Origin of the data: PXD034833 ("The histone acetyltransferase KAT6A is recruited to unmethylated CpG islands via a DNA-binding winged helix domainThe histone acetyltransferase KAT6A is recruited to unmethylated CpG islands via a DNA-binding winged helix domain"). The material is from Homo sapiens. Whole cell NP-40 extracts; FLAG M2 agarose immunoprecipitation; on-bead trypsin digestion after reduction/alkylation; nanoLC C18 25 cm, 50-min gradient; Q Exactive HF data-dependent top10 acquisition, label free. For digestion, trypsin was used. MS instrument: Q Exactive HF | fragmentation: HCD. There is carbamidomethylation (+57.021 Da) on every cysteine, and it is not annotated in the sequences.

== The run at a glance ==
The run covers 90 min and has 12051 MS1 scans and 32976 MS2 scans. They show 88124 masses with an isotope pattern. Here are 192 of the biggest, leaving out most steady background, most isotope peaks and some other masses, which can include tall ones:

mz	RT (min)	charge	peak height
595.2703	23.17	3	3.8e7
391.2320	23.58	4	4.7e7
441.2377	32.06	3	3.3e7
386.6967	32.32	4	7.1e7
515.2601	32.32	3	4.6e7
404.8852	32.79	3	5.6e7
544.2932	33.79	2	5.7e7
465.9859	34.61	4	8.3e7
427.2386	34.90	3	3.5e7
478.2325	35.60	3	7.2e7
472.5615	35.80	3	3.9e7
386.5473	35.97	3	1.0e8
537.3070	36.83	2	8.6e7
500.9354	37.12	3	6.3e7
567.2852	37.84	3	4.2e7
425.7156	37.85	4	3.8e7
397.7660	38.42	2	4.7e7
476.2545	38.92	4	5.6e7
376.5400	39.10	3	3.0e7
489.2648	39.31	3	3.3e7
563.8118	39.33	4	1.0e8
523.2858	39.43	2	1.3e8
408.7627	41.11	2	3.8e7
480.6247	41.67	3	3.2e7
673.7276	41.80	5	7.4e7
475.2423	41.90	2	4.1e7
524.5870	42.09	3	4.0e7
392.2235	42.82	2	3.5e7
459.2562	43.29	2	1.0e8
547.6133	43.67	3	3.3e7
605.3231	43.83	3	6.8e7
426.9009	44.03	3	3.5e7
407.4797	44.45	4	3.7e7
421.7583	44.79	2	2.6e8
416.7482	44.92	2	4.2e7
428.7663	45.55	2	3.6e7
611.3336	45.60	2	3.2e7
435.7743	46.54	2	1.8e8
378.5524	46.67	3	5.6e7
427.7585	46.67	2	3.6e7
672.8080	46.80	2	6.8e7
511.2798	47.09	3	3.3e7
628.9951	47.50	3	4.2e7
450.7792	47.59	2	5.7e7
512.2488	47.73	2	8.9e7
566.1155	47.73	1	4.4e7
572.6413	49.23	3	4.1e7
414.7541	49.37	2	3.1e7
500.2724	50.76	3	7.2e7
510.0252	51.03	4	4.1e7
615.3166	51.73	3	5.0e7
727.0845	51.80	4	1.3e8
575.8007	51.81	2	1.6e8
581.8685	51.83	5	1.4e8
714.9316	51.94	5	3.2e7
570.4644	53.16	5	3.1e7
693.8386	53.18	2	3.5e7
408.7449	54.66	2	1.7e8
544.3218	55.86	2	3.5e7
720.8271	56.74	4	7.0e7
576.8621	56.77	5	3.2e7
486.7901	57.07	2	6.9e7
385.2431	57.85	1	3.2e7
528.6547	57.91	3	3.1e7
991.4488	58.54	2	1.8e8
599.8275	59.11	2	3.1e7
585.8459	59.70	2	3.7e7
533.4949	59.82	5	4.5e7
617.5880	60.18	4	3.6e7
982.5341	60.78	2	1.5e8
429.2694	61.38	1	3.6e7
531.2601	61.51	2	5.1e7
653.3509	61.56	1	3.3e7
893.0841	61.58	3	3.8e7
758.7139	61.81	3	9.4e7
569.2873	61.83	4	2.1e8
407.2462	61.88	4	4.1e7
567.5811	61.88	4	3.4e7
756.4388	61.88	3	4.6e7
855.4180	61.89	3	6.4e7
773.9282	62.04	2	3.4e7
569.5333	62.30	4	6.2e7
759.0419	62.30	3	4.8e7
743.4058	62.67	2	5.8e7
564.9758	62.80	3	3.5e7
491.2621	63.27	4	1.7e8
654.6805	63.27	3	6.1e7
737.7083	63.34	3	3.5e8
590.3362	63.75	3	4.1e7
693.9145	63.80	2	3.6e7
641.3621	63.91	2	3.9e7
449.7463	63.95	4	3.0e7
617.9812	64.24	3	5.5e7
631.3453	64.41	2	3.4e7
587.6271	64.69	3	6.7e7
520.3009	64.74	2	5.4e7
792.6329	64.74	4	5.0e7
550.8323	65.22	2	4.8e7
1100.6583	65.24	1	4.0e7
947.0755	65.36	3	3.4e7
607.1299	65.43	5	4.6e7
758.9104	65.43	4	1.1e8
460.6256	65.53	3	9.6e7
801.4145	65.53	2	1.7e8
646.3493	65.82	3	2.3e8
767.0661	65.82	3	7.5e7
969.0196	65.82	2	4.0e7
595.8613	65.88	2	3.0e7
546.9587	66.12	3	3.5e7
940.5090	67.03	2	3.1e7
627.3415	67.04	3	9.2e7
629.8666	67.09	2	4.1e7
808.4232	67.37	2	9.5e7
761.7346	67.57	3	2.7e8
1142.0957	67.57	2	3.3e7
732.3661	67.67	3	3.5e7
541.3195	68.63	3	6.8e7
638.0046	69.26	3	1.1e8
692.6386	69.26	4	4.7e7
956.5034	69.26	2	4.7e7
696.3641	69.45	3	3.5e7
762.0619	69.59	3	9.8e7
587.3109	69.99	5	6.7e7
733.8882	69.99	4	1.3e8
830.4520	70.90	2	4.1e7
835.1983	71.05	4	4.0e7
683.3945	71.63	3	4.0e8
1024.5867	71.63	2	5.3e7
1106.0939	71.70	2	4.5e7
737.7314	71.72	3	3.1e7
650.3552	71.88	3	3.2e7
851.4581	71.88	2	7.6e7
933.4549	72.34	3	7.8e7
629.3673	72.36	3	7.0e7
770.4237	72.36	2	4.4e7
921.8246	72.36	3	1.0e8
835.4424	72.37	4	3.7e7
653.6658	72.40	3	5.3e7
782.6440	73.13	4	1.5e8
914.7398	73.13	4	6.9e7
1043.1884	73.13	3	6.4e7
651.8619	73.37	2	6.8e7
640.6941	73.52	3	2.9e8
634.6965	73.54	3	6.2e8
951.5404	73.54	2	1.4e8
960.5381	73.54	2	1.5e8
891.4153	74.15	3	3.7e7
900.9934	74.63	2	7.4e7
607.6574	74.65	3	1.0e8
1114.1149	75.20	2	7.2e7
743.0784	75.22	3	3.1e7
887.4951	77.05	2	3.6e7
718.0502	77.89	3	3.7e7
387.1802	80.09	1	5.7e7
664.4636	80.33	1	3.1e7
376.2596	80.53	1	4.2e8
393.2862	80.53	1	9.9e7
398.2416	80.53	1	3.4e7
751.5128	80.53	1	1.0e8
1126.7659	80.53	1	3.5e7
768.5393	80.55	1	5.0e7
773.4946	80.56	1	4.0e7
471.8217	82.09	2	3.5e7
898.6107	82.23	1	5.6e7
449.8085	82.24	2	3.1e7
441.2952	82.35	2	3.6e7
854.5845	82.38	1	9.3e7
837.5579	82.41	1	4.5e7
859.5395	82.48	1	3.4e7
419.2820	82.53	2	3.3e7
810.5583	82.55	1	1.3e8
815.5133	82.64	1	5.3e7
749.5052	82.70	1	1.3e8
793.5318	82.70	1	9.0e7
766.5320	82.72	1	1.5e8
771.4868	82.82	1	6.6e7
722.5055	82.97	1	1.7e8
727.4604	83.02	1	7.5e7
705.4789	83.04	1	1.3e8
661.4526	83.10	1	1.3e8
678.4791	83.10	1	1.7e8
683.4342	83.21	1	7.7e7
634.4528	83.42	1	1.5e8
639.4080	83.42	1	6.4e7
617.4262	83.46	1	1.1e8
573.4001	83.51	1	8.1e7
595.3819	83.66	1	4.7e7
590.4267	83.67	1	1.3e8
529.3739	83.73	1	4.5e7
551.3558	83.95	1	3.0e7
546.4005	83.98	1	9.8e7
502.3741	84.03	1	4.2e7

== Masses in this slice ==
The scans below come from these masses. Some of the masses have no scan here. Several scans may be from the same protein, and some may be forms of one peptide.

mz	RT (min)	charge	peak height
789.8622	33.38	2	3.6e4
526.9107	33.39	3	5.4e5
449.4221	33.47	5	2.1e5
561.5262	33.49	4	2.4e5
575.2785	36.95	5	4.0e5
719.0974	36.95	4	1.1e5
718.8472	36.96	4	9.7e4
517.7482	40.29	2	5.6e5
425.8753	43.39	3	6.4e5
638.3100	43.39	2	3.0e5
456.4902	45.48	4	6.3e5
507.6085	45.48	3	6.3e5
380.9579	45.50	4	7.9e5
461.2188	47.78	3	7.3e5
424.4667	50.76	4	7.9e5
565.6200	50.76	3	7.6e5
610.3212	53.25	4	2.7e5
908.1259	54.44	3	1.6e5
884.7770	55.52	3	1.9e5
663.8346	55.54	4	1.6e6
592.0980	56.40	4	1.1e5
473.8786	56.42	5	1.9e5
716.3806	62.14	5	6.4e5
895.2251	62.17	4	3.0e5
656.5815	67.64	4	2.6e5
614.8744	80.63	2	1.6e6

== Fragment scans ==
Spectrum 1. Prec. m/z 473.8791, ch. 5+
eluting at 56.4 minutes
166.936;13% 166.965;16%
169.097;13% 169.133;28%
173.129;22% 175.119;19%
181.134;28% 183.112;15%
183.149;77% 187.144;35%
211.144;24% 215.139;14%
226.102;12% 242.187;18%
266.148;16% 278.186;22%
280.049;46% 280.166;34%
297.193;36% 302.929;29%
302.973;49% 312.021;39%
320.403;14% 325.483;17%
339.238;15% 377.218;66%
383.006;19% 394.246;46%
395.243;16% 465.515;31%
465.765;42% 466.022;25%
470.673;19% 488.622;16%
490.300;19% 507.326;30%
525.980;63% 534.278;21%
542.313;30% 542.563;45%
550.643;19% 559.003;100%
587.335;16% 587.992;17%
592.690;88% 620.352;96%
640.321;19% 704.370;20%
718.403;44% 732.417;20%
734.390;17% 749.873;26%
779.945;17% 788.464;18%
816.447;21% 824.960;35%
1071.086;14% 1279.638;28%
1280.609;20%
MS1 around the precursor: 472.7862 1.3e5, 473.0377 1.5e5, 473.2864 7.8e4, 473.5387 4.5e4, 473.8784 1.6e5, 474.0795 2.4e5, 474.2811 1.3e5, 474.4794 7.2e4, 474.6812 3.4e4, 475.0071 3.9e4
Likeliest peptide: KAPPIPLKLKPDYWSDKLQK - 90%
Peak annotations: b2-NH3 at 183.112, internal APP at 266.148, b3-NH3 at 280.166, b3 at 297.193, internal PLK at 339.238, b4-NH3 at 377.218, b4 at 394.246, b5-NH3 at 490.300, b5 at 507.326, y8 2+ at 534.278, y15 3+ at 620.352, y10 2+ at 640.321, y11 2+ at 704.370, y6 at 718.403, y13-NH3 2+ at 816.447, y13 2+ at 824.960, y10 at 1279.638

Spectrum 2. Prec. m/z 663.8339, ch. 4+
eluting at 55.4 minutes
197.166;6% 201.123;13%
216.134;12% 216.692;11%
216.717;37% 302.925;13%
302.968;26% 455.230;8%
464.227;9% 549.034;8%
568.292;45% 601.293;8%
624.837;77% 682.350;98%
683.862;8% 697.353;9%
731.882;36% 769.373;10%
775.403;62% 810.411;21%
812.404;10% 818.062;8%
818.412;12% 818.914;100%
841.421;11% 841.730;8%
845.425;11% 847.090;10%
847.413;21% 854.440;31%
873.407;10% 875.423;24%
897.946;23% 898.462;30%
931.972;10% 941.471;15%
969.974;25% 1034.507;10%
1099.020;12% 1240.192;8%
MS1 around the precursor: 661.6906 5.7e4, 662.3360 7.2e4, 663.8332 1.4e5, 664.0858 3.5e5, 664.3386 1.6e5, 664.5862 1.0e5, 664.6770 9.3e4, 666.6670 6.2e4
Likeliest peptide: ISKQQEGSSASSVDLGQMFINNRR - 99%
Peak annotations: b2 at 201.123, internal SK at 216.134, y11 3+ at 455.230, b9-H2O 2+ at 464.227, y9 2+ at 568.292, y10 2+ at 624.837, y11 2+ at 682.350, b6-NH3 at 697.353, y12 2+ at 731.882, y13 2+ at 775.403, y14-NH3 2+ at 810.411, y22 3+ at 818.062, y14 2+ at 818.914, b8-NH3 at 841.421, y15-H2O 2+ at 845.425, y23 3+ at 847.090, y15 2+ at 854.440, y16 2+ at 897.946, y17 2+ at 941.471, y18 2+ at 969.974, y19 2+ at 1034.507

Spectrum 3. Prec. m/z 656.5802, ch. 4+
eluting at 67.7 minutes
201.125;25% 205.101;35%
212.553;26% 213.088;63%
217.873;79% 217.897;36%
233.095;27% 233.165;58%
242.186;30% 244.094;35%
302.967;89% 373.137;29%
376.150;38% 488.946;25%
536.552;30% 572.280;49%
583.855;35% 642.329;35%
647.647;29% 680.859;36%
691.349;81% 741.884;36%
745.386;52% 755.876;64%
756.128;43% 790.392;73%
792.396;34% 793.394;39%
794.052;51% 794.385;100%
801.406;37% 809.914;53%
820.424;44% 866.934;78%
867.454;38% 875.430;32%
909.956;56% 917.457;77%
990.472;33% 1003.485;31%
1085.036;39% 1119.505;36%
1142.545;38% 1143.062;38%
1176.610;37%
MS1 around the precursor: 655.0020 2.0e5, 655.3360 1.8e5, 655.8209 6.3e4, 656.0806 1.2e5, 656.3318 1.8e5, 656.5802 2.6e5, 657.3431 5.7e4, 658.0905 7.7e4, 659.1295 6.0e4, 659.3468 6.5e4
Likeliest peptide: LKPDYWSDKLQKEAEAFAYYR with an M+2 precursor - 60% / LKPDYWSDKLQ[Deamidated]KEAEAFAYYR with an M+1 precursor - 25% / none of these - 15%
Either deamidation, or the instrument picked a heavier isotope.
Peak annotations under the best match: b2 at 242.186, y4 at 572.280, y6 at 790.392, y19 3+ at 794.052, y19 3+ M+1 at 794.385, y15 2+ at 909.956, y8 at 990.472, y9 at 1119.505, b19 2+ at 1142.545

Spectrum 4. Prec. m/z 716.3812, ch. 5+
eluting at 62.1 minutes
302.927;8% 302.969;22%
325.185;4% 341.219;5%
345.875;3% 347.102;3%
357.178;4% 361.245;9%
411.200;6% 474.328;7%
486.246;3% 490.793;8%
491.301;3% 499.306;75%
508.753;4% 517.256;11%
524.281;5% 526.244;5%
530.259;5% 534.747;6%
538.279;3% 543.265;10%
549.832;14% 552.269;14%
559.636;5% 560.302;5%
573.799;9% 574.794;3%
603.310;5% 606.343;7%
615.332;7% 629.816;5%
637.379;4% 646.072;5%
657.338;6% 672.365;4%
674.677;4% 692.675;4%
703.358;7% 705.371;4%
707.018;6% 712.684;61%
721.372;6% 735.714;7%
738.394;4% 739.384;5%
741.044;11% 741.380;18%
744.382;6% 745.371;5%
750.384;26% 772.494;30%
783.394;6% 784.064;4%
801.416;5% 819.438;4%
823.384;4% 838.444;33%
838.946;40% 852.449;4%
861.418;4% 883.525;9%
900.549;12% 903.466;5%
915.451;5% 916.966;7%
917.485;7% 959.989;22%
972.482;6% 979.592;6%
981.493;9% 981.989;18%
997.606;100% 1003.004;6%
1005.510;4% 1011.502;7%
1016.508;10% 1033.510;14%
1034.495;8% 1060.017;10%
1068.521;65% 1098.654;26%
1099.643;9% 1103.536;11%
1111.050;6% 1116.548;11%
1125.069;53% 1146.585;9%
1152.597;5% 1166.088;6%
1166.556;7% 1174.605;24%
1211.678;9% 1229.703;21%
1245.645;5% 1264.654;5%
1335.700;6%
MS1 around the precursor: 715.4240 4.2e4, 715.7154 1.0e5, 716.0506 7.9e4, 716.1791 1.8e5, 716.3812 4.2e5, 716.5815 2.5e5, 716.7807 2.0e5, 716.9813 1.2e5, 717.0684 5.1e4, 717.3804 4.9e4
Likeliest peptide: KKDQATENTSPLNTPHTSANLVMTPQGQLLTLK with an M+1 precursor - 99%
Peak annotations: internal PLN at 325.185, y3 at 361.245, internal PQGQ at 411.200, y4 at 474.328, y9-NH3 2+ at 490.793, y9 2+ at 499.306, b9 2+ at 508.753, internal PQGQL at 524.281, b10-H2O 2+ at 543.265, y10 2+ at 549.832, b10 2+ at 552.269, y11-H2O 2+ at 606.343, b12 2+ at 657.338, b6 at 672.365, b19 3+ at 674.677, b20 3+ at 712.684, b21 3+ at 750.384, y7 at 772.494, b22 3+ at 783.394, b7 at 801.416, y8-NH3 at 883.525, y8 at 900.549, b8 at 915.451, y9-H2O at 979.592, y9 at 997.606, b19-NH3 2+ at 1003.004, b19 2+ at 1011.502, b9 at 1016.508, b20-NH3 2+ at 1060.017, b20 2+ at 1068.521, y10 at 1098.654, b10 at 1103.536, b21-NH3 2+ at 1116.548, b21 2+ at 1125.069, b22-NH3 2+ at 1166.088, b22 2+ at 1174.605, y11-H2O at 1211.678, y11 at 1229.703

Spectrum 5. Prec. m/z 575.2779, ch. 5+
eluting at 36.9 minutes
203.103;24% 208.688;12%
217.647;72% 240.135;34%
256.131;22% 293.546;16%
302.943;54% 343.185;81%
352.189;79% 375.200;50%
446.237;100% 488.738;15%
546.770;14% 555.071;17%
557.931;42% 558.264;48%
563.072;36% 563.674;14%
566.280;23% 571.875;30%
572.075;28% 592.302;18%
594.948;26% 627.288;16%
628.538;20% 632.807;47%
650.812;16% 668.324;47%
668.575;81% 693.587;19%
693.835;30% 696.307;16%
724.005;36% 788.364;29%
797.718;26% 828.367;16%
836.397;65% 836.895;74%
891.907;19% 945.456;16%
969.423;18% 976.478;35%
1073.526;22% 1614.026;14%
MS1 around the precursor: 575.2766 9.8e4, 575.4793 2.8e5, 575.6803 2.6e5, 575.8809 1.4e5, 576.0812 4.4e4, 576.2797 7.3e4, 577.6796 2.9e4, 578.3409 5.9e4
Likeliest peptide: TTAAHTQSFKQPSCTHISADEKAAER - 90%
Peak annotations: b2 at 203.103, b3-H2O at 256.131, y6-H2O 2+ at 343.185, y6 2+ at 352.189, y3 at 375.200, y4 at 446.237, y9 2+ at 488.738, y25 5+ at 555.071, y15 3+ at 557.931, y15 3+ M+1 at 558.264, p-NH3 5+ at 571.875, p-NH3 5+ M+1 at 572.075, b11-H2O 2+ at 592.302, b20 3+ at 724.005, y21 3+ at 797.718, y15 2+ at 836.397, y15 2+ M+1 at 836.895, y16-NH3 2+ at 891.907, b9 at 945.456, y9 at 976.478, b10 at 1073.526

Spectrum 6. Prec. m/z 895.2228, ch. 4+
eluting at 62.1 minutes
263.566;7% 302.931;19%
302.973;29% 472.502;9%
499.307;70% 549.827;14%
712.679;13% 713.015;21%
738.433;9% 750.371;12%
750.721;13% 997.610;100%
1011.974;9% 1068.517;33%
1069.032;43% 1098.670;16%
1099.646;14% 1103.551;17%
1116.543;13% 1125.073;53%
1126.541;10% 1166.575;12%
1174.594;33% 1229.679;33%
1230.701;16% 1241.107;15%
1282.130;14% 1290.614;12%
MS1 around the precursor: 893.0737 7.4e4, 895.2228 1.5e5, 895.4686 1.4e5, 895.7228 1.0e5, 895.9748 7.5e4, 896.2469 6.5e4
Likeliest peptide: KKDQATENTSPLNTPHTSANLVMTPQGQLLTLK with an M+1 precursor - 60% / none of these - 40%
Peak annotations: y9 2+ at 499.307, y10 2+ at 549.827, b20 3+ at 712.679, b20 3+ M+1 at 713.015, b21 3+ at 750.371, y9 at 997.610, b20 2+ at 1068.517, y10 at 1098.670, b10 at 1103.551, b21-NH3 2+ at 1116.543, b21 2+ at 1125.073, b22 2+ at 1174.594, y11 at 1229.679, b24-NH3 2+ at 1282.130, b24 2+ at 1290.614

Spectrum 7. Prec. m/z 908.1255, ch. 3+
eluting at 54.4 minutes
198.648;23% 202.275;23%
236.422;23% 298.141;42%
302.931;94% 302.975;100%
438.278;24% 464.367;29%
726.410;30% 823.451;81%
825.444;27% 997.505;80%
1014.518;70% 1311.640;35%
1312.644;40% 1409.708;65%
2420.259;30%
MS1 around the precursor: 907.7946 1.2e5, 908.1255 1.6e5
Likeliest peptide: AIDGGKNTSGLPAEPESVSSPPTLHMK with an M+2 precursor - 60% / none of these - 40%
Peak annotations: internal PAE at 298.141, y6 at 726.410, y7 at 823.451, y9 at 997.505, b11 at 1014.518, b14 at 1311.640, y12 at 1312.644, y13 at 1409.708

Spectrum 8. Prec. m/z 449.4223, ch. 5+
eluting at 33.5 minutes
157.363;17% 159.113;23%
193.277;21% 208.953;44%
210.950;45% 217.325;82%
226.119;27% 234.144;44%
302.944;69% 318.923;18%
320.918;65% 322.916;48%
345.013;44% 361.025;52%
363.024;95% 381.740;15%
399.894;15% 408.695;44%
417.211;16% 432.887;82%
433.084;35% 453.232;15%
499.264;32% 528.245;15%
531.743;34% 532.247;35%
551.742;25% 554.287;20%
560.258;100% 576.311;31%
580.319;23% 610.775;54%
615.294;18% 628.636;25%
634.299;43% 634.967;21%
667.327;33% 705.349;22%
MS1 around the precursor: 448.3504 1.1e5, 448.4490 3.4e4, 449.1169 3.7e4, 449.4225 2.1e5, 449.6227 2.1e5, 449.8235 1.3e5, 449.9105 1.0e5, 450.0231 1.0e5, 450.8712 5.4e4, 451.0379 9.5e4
Likeliest peptide: VGSVGHKMNLTGNDQEGRESK - 99%
Peak annotations: b3-H2O at 226.119, y2 at 234.144, y7-NH3 2+ at 408.695, y7 2+ at 417.211, y9 2+ at 531.743, y9 2+ M+1 at 532.247, y10-NH3 2+ at 551.742, b11-NH3 2+ at 554.287, y10 2+ at 560.258, y5 at 576.311, y11 2+ at 610.775, y16 3+ at 615.294, y17 3+ at 634.299, y12 2+ at 667.327, y6 at 705.349

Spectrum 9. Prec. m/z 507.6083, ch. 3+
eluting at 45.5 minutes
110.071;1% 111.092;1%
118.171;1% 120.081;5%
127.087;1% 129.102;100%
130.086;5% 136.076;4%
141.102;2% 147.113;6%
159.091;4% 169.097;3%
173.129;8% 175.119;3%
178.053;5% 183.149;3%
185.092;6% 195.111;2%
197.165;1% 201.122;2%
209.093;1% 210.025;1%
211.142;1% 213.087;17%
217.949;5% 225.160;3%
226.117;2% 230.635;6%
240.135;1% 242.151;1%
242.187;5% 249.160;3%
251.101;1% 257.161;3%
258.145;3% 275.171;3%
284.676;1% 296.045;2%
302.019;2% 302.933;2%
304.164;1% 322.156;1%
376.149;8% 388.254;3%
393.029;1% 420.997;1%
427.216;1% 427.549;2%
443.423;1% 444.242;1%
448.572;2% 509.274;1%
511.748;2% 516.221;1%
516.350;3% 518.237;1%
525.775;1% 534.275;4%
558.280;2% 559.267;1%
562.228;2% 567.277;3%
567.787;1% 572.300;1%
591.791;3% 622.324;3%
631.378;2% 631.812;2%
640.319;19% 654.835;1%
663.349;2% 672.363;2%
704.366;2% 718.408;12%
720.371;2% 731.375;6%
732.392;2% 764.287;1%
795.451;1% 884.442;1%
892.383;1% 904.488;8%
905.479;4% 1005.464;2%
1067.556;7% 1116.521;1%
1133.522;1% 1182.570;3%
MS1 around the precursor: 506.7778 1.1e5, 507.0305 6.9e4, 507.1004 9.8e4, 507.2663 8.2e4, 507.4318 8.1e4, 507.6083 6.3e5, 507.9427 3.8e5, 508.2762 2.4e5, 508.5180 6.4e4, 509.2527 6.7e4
Relative to scan 1, this peptide measures about 844.56 Da lighter. The peaks in common include that scan's y6, y8 2+, y10 2+ and y11 2+.
Likeliest peptide: LKPDYWSDKLQK - 99%
Peak annotations: y1-H2O at 129.102, y1-NH3 at 130.086, immonium Y at 136.076, y1 at 147.113, immonium W at 159.091, b2-NH3 at 225.160, b2 at 242.187, y2-H2O at 257.161, y2-NH3 at 258.145, y2 at 275.171, internal PDY at 376.149, y3 at 388.254, y10 3+ at 427.216, internal SDKL at 444.242, y4 at 516.350, y8 2+ at 534.275, b9-H2O 2+ at 558.280, internal PDYW at 562.228, b9 2+ at 567.277, y9 2+ at 591.791, y5 at 631.378, y10-NH3 2+ at 631.812, y10 2+ at 640.319, y11 2+ at 704.366, y6 at 718.408, internal PDYWSD at 764.287, y7 at 904.488, b8 at 1005.464, y8 at 1067.556, b9-NH3 at 1116.521, y9 at 1182.570

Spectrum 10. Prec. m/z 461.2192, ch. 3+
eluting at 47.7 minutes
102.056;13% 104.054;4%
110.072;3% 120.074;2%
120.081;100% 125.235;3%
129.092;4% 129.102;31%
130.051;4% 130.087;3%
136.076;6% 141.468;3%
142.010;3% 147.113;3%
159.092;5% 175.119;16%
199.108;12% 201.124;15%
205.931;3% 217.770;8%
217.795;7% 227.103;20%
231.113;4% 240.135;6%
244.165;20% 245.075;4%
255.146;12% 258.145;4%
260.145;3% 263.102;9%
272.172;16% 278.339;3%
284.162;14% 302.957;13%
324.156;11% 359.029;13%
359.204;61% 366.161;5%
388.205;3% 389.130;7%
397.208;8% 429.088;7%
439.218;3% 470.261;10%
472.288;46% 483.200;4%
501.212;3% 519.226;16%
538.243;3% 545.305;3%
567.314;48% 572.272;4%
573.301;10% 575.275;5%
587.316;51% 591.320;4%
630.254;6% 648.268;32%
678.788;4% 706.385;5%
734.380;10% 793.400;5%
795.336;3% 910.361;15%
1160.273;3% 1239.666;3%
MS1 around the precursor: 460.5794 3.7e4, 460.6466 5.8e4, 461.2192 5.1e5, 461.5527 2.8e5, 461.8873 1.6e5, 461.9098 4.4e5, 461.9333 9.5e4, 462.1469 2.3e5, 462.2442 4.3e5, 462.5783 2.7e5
Likeliest peptide: KMGSDEFDISPR - 99%
Peak annotations: immonium E at 102.056, immonium M at 104.054, immonium F at 120.081, y1 at 175.119, internal IS at 201.124, internal DE at 245.075, y2-NH3 at 255.146, b2 at 260.145, internal FD at 263.102, y2 at 272.172, y3 at 359.204, internal GSDE at 389.130, y4 at 472.288, b5-H2O at 501.212, b5 at 519.226, y5 at 587.316, b6-H2O at 630.254, b6 at 648.268, y6 at 734.380, b7 at 795.336, b8 at 910.361

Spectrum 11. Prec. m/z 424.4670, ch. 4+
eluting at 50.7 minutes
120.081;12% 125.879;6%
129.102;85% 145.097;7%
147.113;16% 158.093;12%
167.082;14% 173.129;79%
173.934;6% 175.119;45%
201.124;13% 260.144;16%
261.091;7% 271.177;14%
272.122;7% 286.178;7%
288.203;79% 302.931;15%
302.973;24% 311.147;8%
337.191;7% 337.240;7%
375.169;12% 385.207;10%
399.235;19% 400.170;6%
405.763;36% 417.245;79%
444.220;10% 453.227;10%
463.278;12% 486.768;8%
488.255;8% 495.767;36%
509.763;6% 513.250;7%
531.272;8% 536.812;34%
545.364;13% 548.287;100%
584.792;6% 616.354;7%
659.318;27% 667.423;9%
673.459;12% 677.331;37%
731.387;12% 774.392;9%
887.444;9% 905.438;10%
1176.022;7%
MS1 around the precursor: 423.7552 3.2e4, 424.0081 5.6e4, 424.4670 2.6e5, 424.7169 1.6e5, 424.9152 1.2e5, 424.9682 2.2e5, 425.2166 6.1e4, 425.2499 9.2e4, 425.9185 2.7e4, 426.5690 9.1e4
Likeliest peptide: MKDLKDSSIEMELR - 98%
Peak annotations: y1-NH3 at 158.093, internal SI-CO at 173.129, y1 at 175.119, internal SI at 201.124, b2 at 260.144, internal EM at 261.091, y2-NH3 at 271.177, y2 at 288.203, b3 at 375.169, y3-H2O at 399.235, y3 at 417.245, b8-H2O 2+ at 444.220, b8 2+ at 453.227, b4 at 488.255, b9 2+ at 509.763, y4 at 548.287, b5 at 616.354, y5-H2O at 659.318, y5 at 677.331, b6 at 731.387, b8-H2O at 887.444, b8 at 905.438

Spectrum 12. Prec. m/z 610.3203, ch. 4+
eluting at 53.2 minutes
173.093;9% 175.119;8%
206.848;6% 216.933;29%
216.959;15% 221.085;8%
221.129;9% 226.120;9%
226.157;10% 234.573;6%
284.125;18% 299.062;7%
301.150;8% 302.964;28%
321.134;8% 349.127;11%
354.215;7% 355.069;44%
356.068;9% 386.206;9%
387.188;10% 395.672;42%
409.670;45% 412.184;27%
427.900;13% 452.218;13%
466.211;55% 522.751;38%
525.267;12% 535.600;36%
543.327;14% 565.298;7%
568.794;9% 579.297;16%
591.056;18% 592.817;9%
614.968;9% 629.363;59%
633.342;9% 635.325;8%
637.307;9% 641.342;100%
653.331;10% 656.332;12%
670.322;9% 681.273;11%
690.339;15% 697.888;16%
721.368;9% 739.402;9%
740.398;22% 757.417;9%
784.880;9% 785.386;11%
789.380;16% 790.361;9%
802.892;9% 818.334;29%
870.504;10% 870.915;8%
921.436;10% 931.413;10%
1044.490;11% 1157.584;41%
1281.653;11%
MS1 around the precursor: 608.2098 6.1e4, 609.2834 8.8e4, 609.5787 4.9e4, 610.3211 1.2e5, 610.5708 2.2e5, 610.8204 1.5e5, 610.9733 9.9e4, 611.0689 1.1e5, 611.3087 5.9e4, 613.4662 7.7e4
Likeliest peptide: GN[Ammonia-loss]GHFQGHLLLPGEQIQPKQEK - 65% / none of these - 35%
Peak annotations: internal QP at 226.120, internal PGE at 284.125, b4 at 349.127, internal QPK at 354.215, y3-H2O at 386.206, y3-NH3 at 387.188, b8 2+ at 409.670, internal PGEQ at 412.184, y11 3+ at 427.900, b9 2+ at 466.211, b10 2+ at 522.751, internal PGEQI at 525.267, b11 2+ at 579.297, y10 2+ at 592.817, y5 at 629.363, y11 2+ at 641.342, b13 2+ at 656.332, b7 at 681.273, y12 2+ at 697.888, y6-H2O at 739.402, y6-NH3 at 740.398, y6 at 757.417, b15 2+ at 784.880, b15 2+ M+1 at 785.386, b8 at 818.334, y7 at 870.504, b9 at 931.413, b10 at 1044.490, b11 at 1157.584

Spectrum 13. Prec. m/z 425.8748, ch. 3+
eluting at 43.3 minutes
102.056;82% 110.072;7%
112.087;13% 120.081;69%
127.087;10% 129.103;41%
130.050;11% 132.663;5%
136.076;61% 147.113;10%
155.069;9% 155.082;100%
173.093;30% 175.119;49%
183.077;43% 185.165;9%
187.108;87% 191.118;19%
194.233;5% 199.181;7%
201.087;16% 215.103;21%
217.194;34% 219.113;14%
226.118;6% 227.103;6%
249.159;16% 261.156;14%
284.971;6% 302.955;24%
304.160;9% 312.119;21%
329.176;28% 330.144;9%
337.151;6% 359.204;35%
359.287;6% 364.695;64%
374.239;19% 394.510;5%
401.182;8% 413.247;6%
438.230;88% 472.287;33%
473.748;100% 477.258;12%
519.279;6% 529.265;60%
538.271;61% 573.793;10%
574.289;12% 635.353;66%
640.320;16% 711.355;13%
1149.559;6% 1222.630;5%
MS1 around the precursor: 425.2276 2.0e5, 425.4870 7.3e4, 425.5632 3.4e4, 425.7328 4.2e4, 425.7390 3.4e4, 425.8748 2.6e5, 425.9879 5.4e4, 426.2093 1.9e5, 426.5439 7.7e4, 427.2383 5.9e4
Likeliest peptide: EAEAFAYYRR - 99%
Peak annotations: a1 at 102.056, immonium R-NH3 at 112.087, immonium F at 120.081, immonium Y at 136.076, a2 at 173.093, y1 at 175.119, b2-H2O at 183.077, internal AF-CO at 191.118, b2 at 201.087, internal AF at 219.113, b3-H2O at 312.119, y4 2+ at 329.176, y5 2+ at 364.695, y6 2+ at 438.230, y7 2+ at 473.748, y3-NH3 at 477.258, y8-H2O 2+ at 529.265, y8 2+ at 538.271, y9 2+ at 573.793, y9 2+ M+1 at 574.289, y4-NH3 at 640.320, y5-NH3 at 711.355

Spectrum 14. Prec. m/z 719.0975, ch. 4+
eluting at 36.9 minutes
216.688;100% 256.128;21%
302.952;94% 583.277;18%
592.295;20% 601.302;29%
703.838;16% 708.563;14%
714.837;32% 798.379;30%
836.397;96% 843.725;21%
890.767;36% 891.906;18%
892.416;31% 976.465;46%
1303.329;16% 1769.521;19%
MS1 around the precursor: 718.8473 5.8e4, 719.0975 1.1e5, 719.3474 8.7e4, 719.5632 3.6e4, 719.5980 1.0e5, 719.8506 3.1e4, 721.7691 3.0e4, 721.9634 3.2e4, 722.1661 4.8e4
Likeliest peptide: TTAAHTQSFKQPSCTHISADEKAAER with an M+1 precursor - 60% / none of these - 40%
Peak annotations: b3-H2O at 256.128, b6 at 583.277, b11-H2O 2+ at 592.295, b11 2+ at 601.302, b8 at 798.379, y15 2+ at 836.397, y24 3+ at 890.767, y16-NH3 2+ at 891.906, b16 2+ at 892.416, y9 at 976.465

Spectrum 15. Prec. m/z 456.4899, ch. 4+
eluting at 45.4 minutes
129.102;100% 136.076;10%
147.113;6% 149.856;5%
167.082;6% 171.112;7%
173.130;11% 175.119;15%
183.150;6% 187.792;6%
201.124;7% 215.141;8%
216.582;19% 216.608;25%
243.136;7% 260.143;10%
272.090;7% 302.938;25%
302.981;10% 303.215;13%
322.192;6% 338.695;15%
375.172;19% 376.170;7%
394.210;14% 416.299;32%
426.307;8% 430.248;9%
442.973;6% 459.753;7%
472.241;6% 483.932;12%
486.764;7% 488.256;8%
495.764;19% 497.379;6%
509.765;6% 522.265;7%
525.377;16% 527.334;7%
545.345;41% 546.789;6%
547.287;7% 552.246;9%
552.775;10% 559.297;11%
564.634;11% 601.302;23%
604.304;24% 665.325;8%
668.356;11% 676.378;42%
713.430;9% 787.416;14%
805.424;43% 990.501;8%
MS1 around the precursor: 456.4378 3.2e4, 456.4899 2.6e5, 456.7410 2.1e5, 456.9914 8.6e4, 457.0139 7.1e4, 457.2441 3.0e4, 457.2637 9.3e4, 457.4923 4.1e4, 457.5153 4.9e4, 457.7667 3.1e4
Relative to scan 11, the neutral mass is about 128.09 Da heavier. Recurring here: that scan's b2, b3, b4 and b9 2+. Moved by the same mass: scan 11's y1 to 303.215 (y2 here), y2 to 416.299 (y3 here), y3 to 545.345 (y4 here), y4 to 676.378 (y5 here), y5 to 805.424 (y6 here).
Likeliest peptide: MKDLKDSSIEMELRK - 99%
Peak annotations: y1-H2O at 129.102, y1 at 147.113, internal SI-CO at 173.130, internal SI at 201.124, internal IE-CO at 215.141, internal IE at 243.136, b2 at 260.143, y2 at 303.215, y5 2+ at 338.695, b3 at 375.172, y6-H2O 2+ at 394.210, y3 at 416.299, y7 2+ at 459.753, internal DLKD at 472.241, b4 at 488.256, b9 2+ at 509.765, y4-H2O at 527.334, y4 at 545.345, y9 2+ at 546.789, y9 2+ M+1 at 547.287, y14 3+ at 564.634, y10 2+ at 604.304, y11 2+ at 668.356, y5 at 676.378, y6-H2O at 787.416, y6 at 805.424

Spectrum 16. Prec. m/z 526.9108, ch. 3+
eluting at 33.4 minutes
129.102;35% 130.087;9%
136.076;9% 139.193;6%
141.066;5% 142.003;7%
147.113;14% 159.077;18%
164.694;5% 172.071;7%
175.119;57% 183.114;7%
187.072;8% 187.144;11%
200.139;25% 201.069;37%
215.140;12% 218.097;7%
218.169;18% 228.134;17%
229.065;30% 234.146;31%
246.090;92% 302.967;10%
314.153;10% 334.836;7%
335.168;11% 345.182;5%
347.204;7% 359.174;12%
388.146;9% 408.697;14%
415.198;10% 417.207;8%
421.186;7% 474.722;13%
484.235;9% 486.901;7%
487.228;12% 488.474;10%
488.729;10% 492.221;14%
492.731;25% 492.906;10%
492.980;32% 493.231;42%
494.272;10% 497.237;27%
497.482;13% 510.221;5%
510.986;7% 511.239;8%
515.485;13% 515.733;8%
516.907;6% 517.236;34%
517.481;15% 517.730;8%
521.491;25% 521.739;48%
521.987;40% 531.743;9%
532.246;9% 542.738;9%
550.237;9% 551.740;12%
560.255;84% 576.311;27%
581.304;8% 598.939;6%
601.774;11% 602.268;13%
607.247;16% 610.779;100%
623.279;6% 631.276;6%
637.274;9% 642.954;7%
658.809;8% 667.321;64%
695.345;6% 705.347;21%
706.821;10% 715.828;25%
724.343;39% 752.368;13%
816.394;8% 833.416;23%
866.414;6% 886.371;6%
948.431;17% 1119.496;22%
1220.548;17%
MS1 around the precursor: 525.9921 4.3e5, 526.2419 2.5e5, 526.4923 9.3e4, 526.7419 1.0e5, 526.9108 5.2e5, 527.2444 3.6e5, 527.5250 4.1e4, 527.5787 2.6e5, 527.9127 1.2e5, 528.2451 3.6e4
Compared with scan 8, the neutral mass is about 664.36 Da lighter. The peaks in common include that scan's y2, y5, y6, y7 2+, y9 2+, y10 2+, y11 2+ and y12 2+.
Likeliest peptide: MNLTGNDQEGRESK - 99%
Peak annotations: y1-H2O at 129.102, y1-NH3 at 130.087, internal TG-H2O at 141.066, y1 at 147.113, internal TG at 159.077, internal GN at 172.071, internal LT-CO at 187.144, internal NL-CO at 200.139, internal LT at 215.140, a2 at 218.097, internal NL at 228.134, b2-NH3 at 229.065, y2 at 234.146, b2 at 246.090, y3-H2O at 345.182, b3 at 359.174, internal TGND at 388.146, y7-NH3 2+ at 408.697, y7 2+ at 417.207, y8 2+ at 474.722, b5 at 517.236, y9 2+ at 531.743, y9 2+ M+1 at 532.246, y10-NH3 2+ at 551.740, y10 2+ at 560.255, y5 at 576.311, y11-H2O 2+ at 601.774, y11-NH3 2+ at 602.268, y11 2+ at 610.779, b6 at 631.276, y12-NH3 2+ at 658.809, y12 2+ at 667.321, y6 at 705.347, y13-NH3 2+ at 715.828, y13 2+ at 724.343, y7-NH3 at 816.394, y7 at 833.416, y8 at 948.431, y10 at 1119.496, y11 at 1220.548
Probable second peptide in the scan: DANGNSFATR [z=2] - y1 at 175.119, b2 at 187.072, y3 at 347.204, y4 at 494.272, y5 at 581.304, y6 at 695.345, y7 at 752.368, y8 at 866.414

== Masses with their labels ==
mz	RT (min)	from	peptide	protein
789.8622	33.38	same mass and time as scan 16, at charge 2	MNLTGNDQEGRESK	MGA
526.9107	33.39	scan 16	MNLTGNDQEGRESK	MGA
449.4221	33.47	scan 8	VGSVGHKMNLTGNDQEGRESK	MGA
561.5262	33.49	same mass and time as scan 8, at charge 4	VGSVGHKMNLTGNDQEGRESK	MGA
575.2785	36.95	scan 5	TTAAHTQSFKQPSCTHISADEKAAER	MGA
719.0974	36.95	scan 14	TTAAHTQSFKQPSCTHISADEKAAER with an M+1 precursor (uncertain)	MGA, if the peptide is right
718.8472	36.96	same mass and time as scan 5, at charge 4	TTAAHTQSFKQPSCTHISADEKAAER	MGA
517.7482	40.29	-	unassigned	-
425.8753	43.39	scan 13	EAEAFAYYRR	MGA
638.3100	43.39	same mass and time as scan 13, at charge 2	EAEAFAYYRR	MGA
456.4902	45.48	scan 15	MKDLKDSSIEMELRK	MGA
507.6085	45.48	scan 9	LKPDYWSDKLQK	MGA
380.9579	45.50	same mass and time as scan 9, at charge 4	LKPDYWSDKLQK	MGA
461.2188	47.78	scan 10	KMGSDEFDISPR	MGA
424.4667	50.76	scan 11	MKDLKDSSIEMELR	MGA
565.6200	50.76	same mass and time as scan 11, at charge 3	MKDLKDSSIEMELR	MGA
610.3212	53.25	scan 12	GN[Ammonia-loss]GHFQGHLLLPGEQIQPKQEK (uncertain)	MGA, if the peptide is right
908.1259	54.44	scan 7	AIDGGKNTSGLPAEPESVSSPPTLHMK with an M+2 precursor (uncertain)	MGA, if the peptide is right
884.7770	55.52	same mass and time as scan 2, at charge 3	ISKQQEGSSASSVDLGQMFINNRR	MGA
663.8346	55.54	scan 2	ISKQQEGSSASSVDLGQMFINNRR	MGA
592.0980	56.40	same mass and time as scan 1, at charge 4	KAPPIPLKLKPDYWSDKLQK	MGA
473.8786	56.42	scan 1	KAPPIPLKLKPDYWSDKLQK	MGA
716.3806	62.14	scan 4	KKDQATENTSPLNTPHTSANLVMTPQGQLLTLK with an M+1 precursor	MGA
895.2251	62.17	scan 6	KKDQATENTSPLNTPHTSANLVMTPQGQLLTLK with an M+1 precursor (uncertain)	MGA, if the peptide is right
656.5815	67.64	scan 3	LKPDYWSDKLQKEAEAFAYYR with an M+2 precursor (uncertain)	MGA
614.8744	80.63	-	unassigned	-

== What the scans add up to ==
- Scans 1, 2, 3, 4, 5, 8, 9, 10, 11, 13, 15 and 16: 12 peptides of MAX gene-associated protein (MGA, Q8IWI9). These scans cover residues 2369-2394, 2397-2426, 2532-2567, 2576-2608, 2780-2794 and 3021-3041 of its 3065 residues. Scans 6, 7, 12 and 14 may belong here too.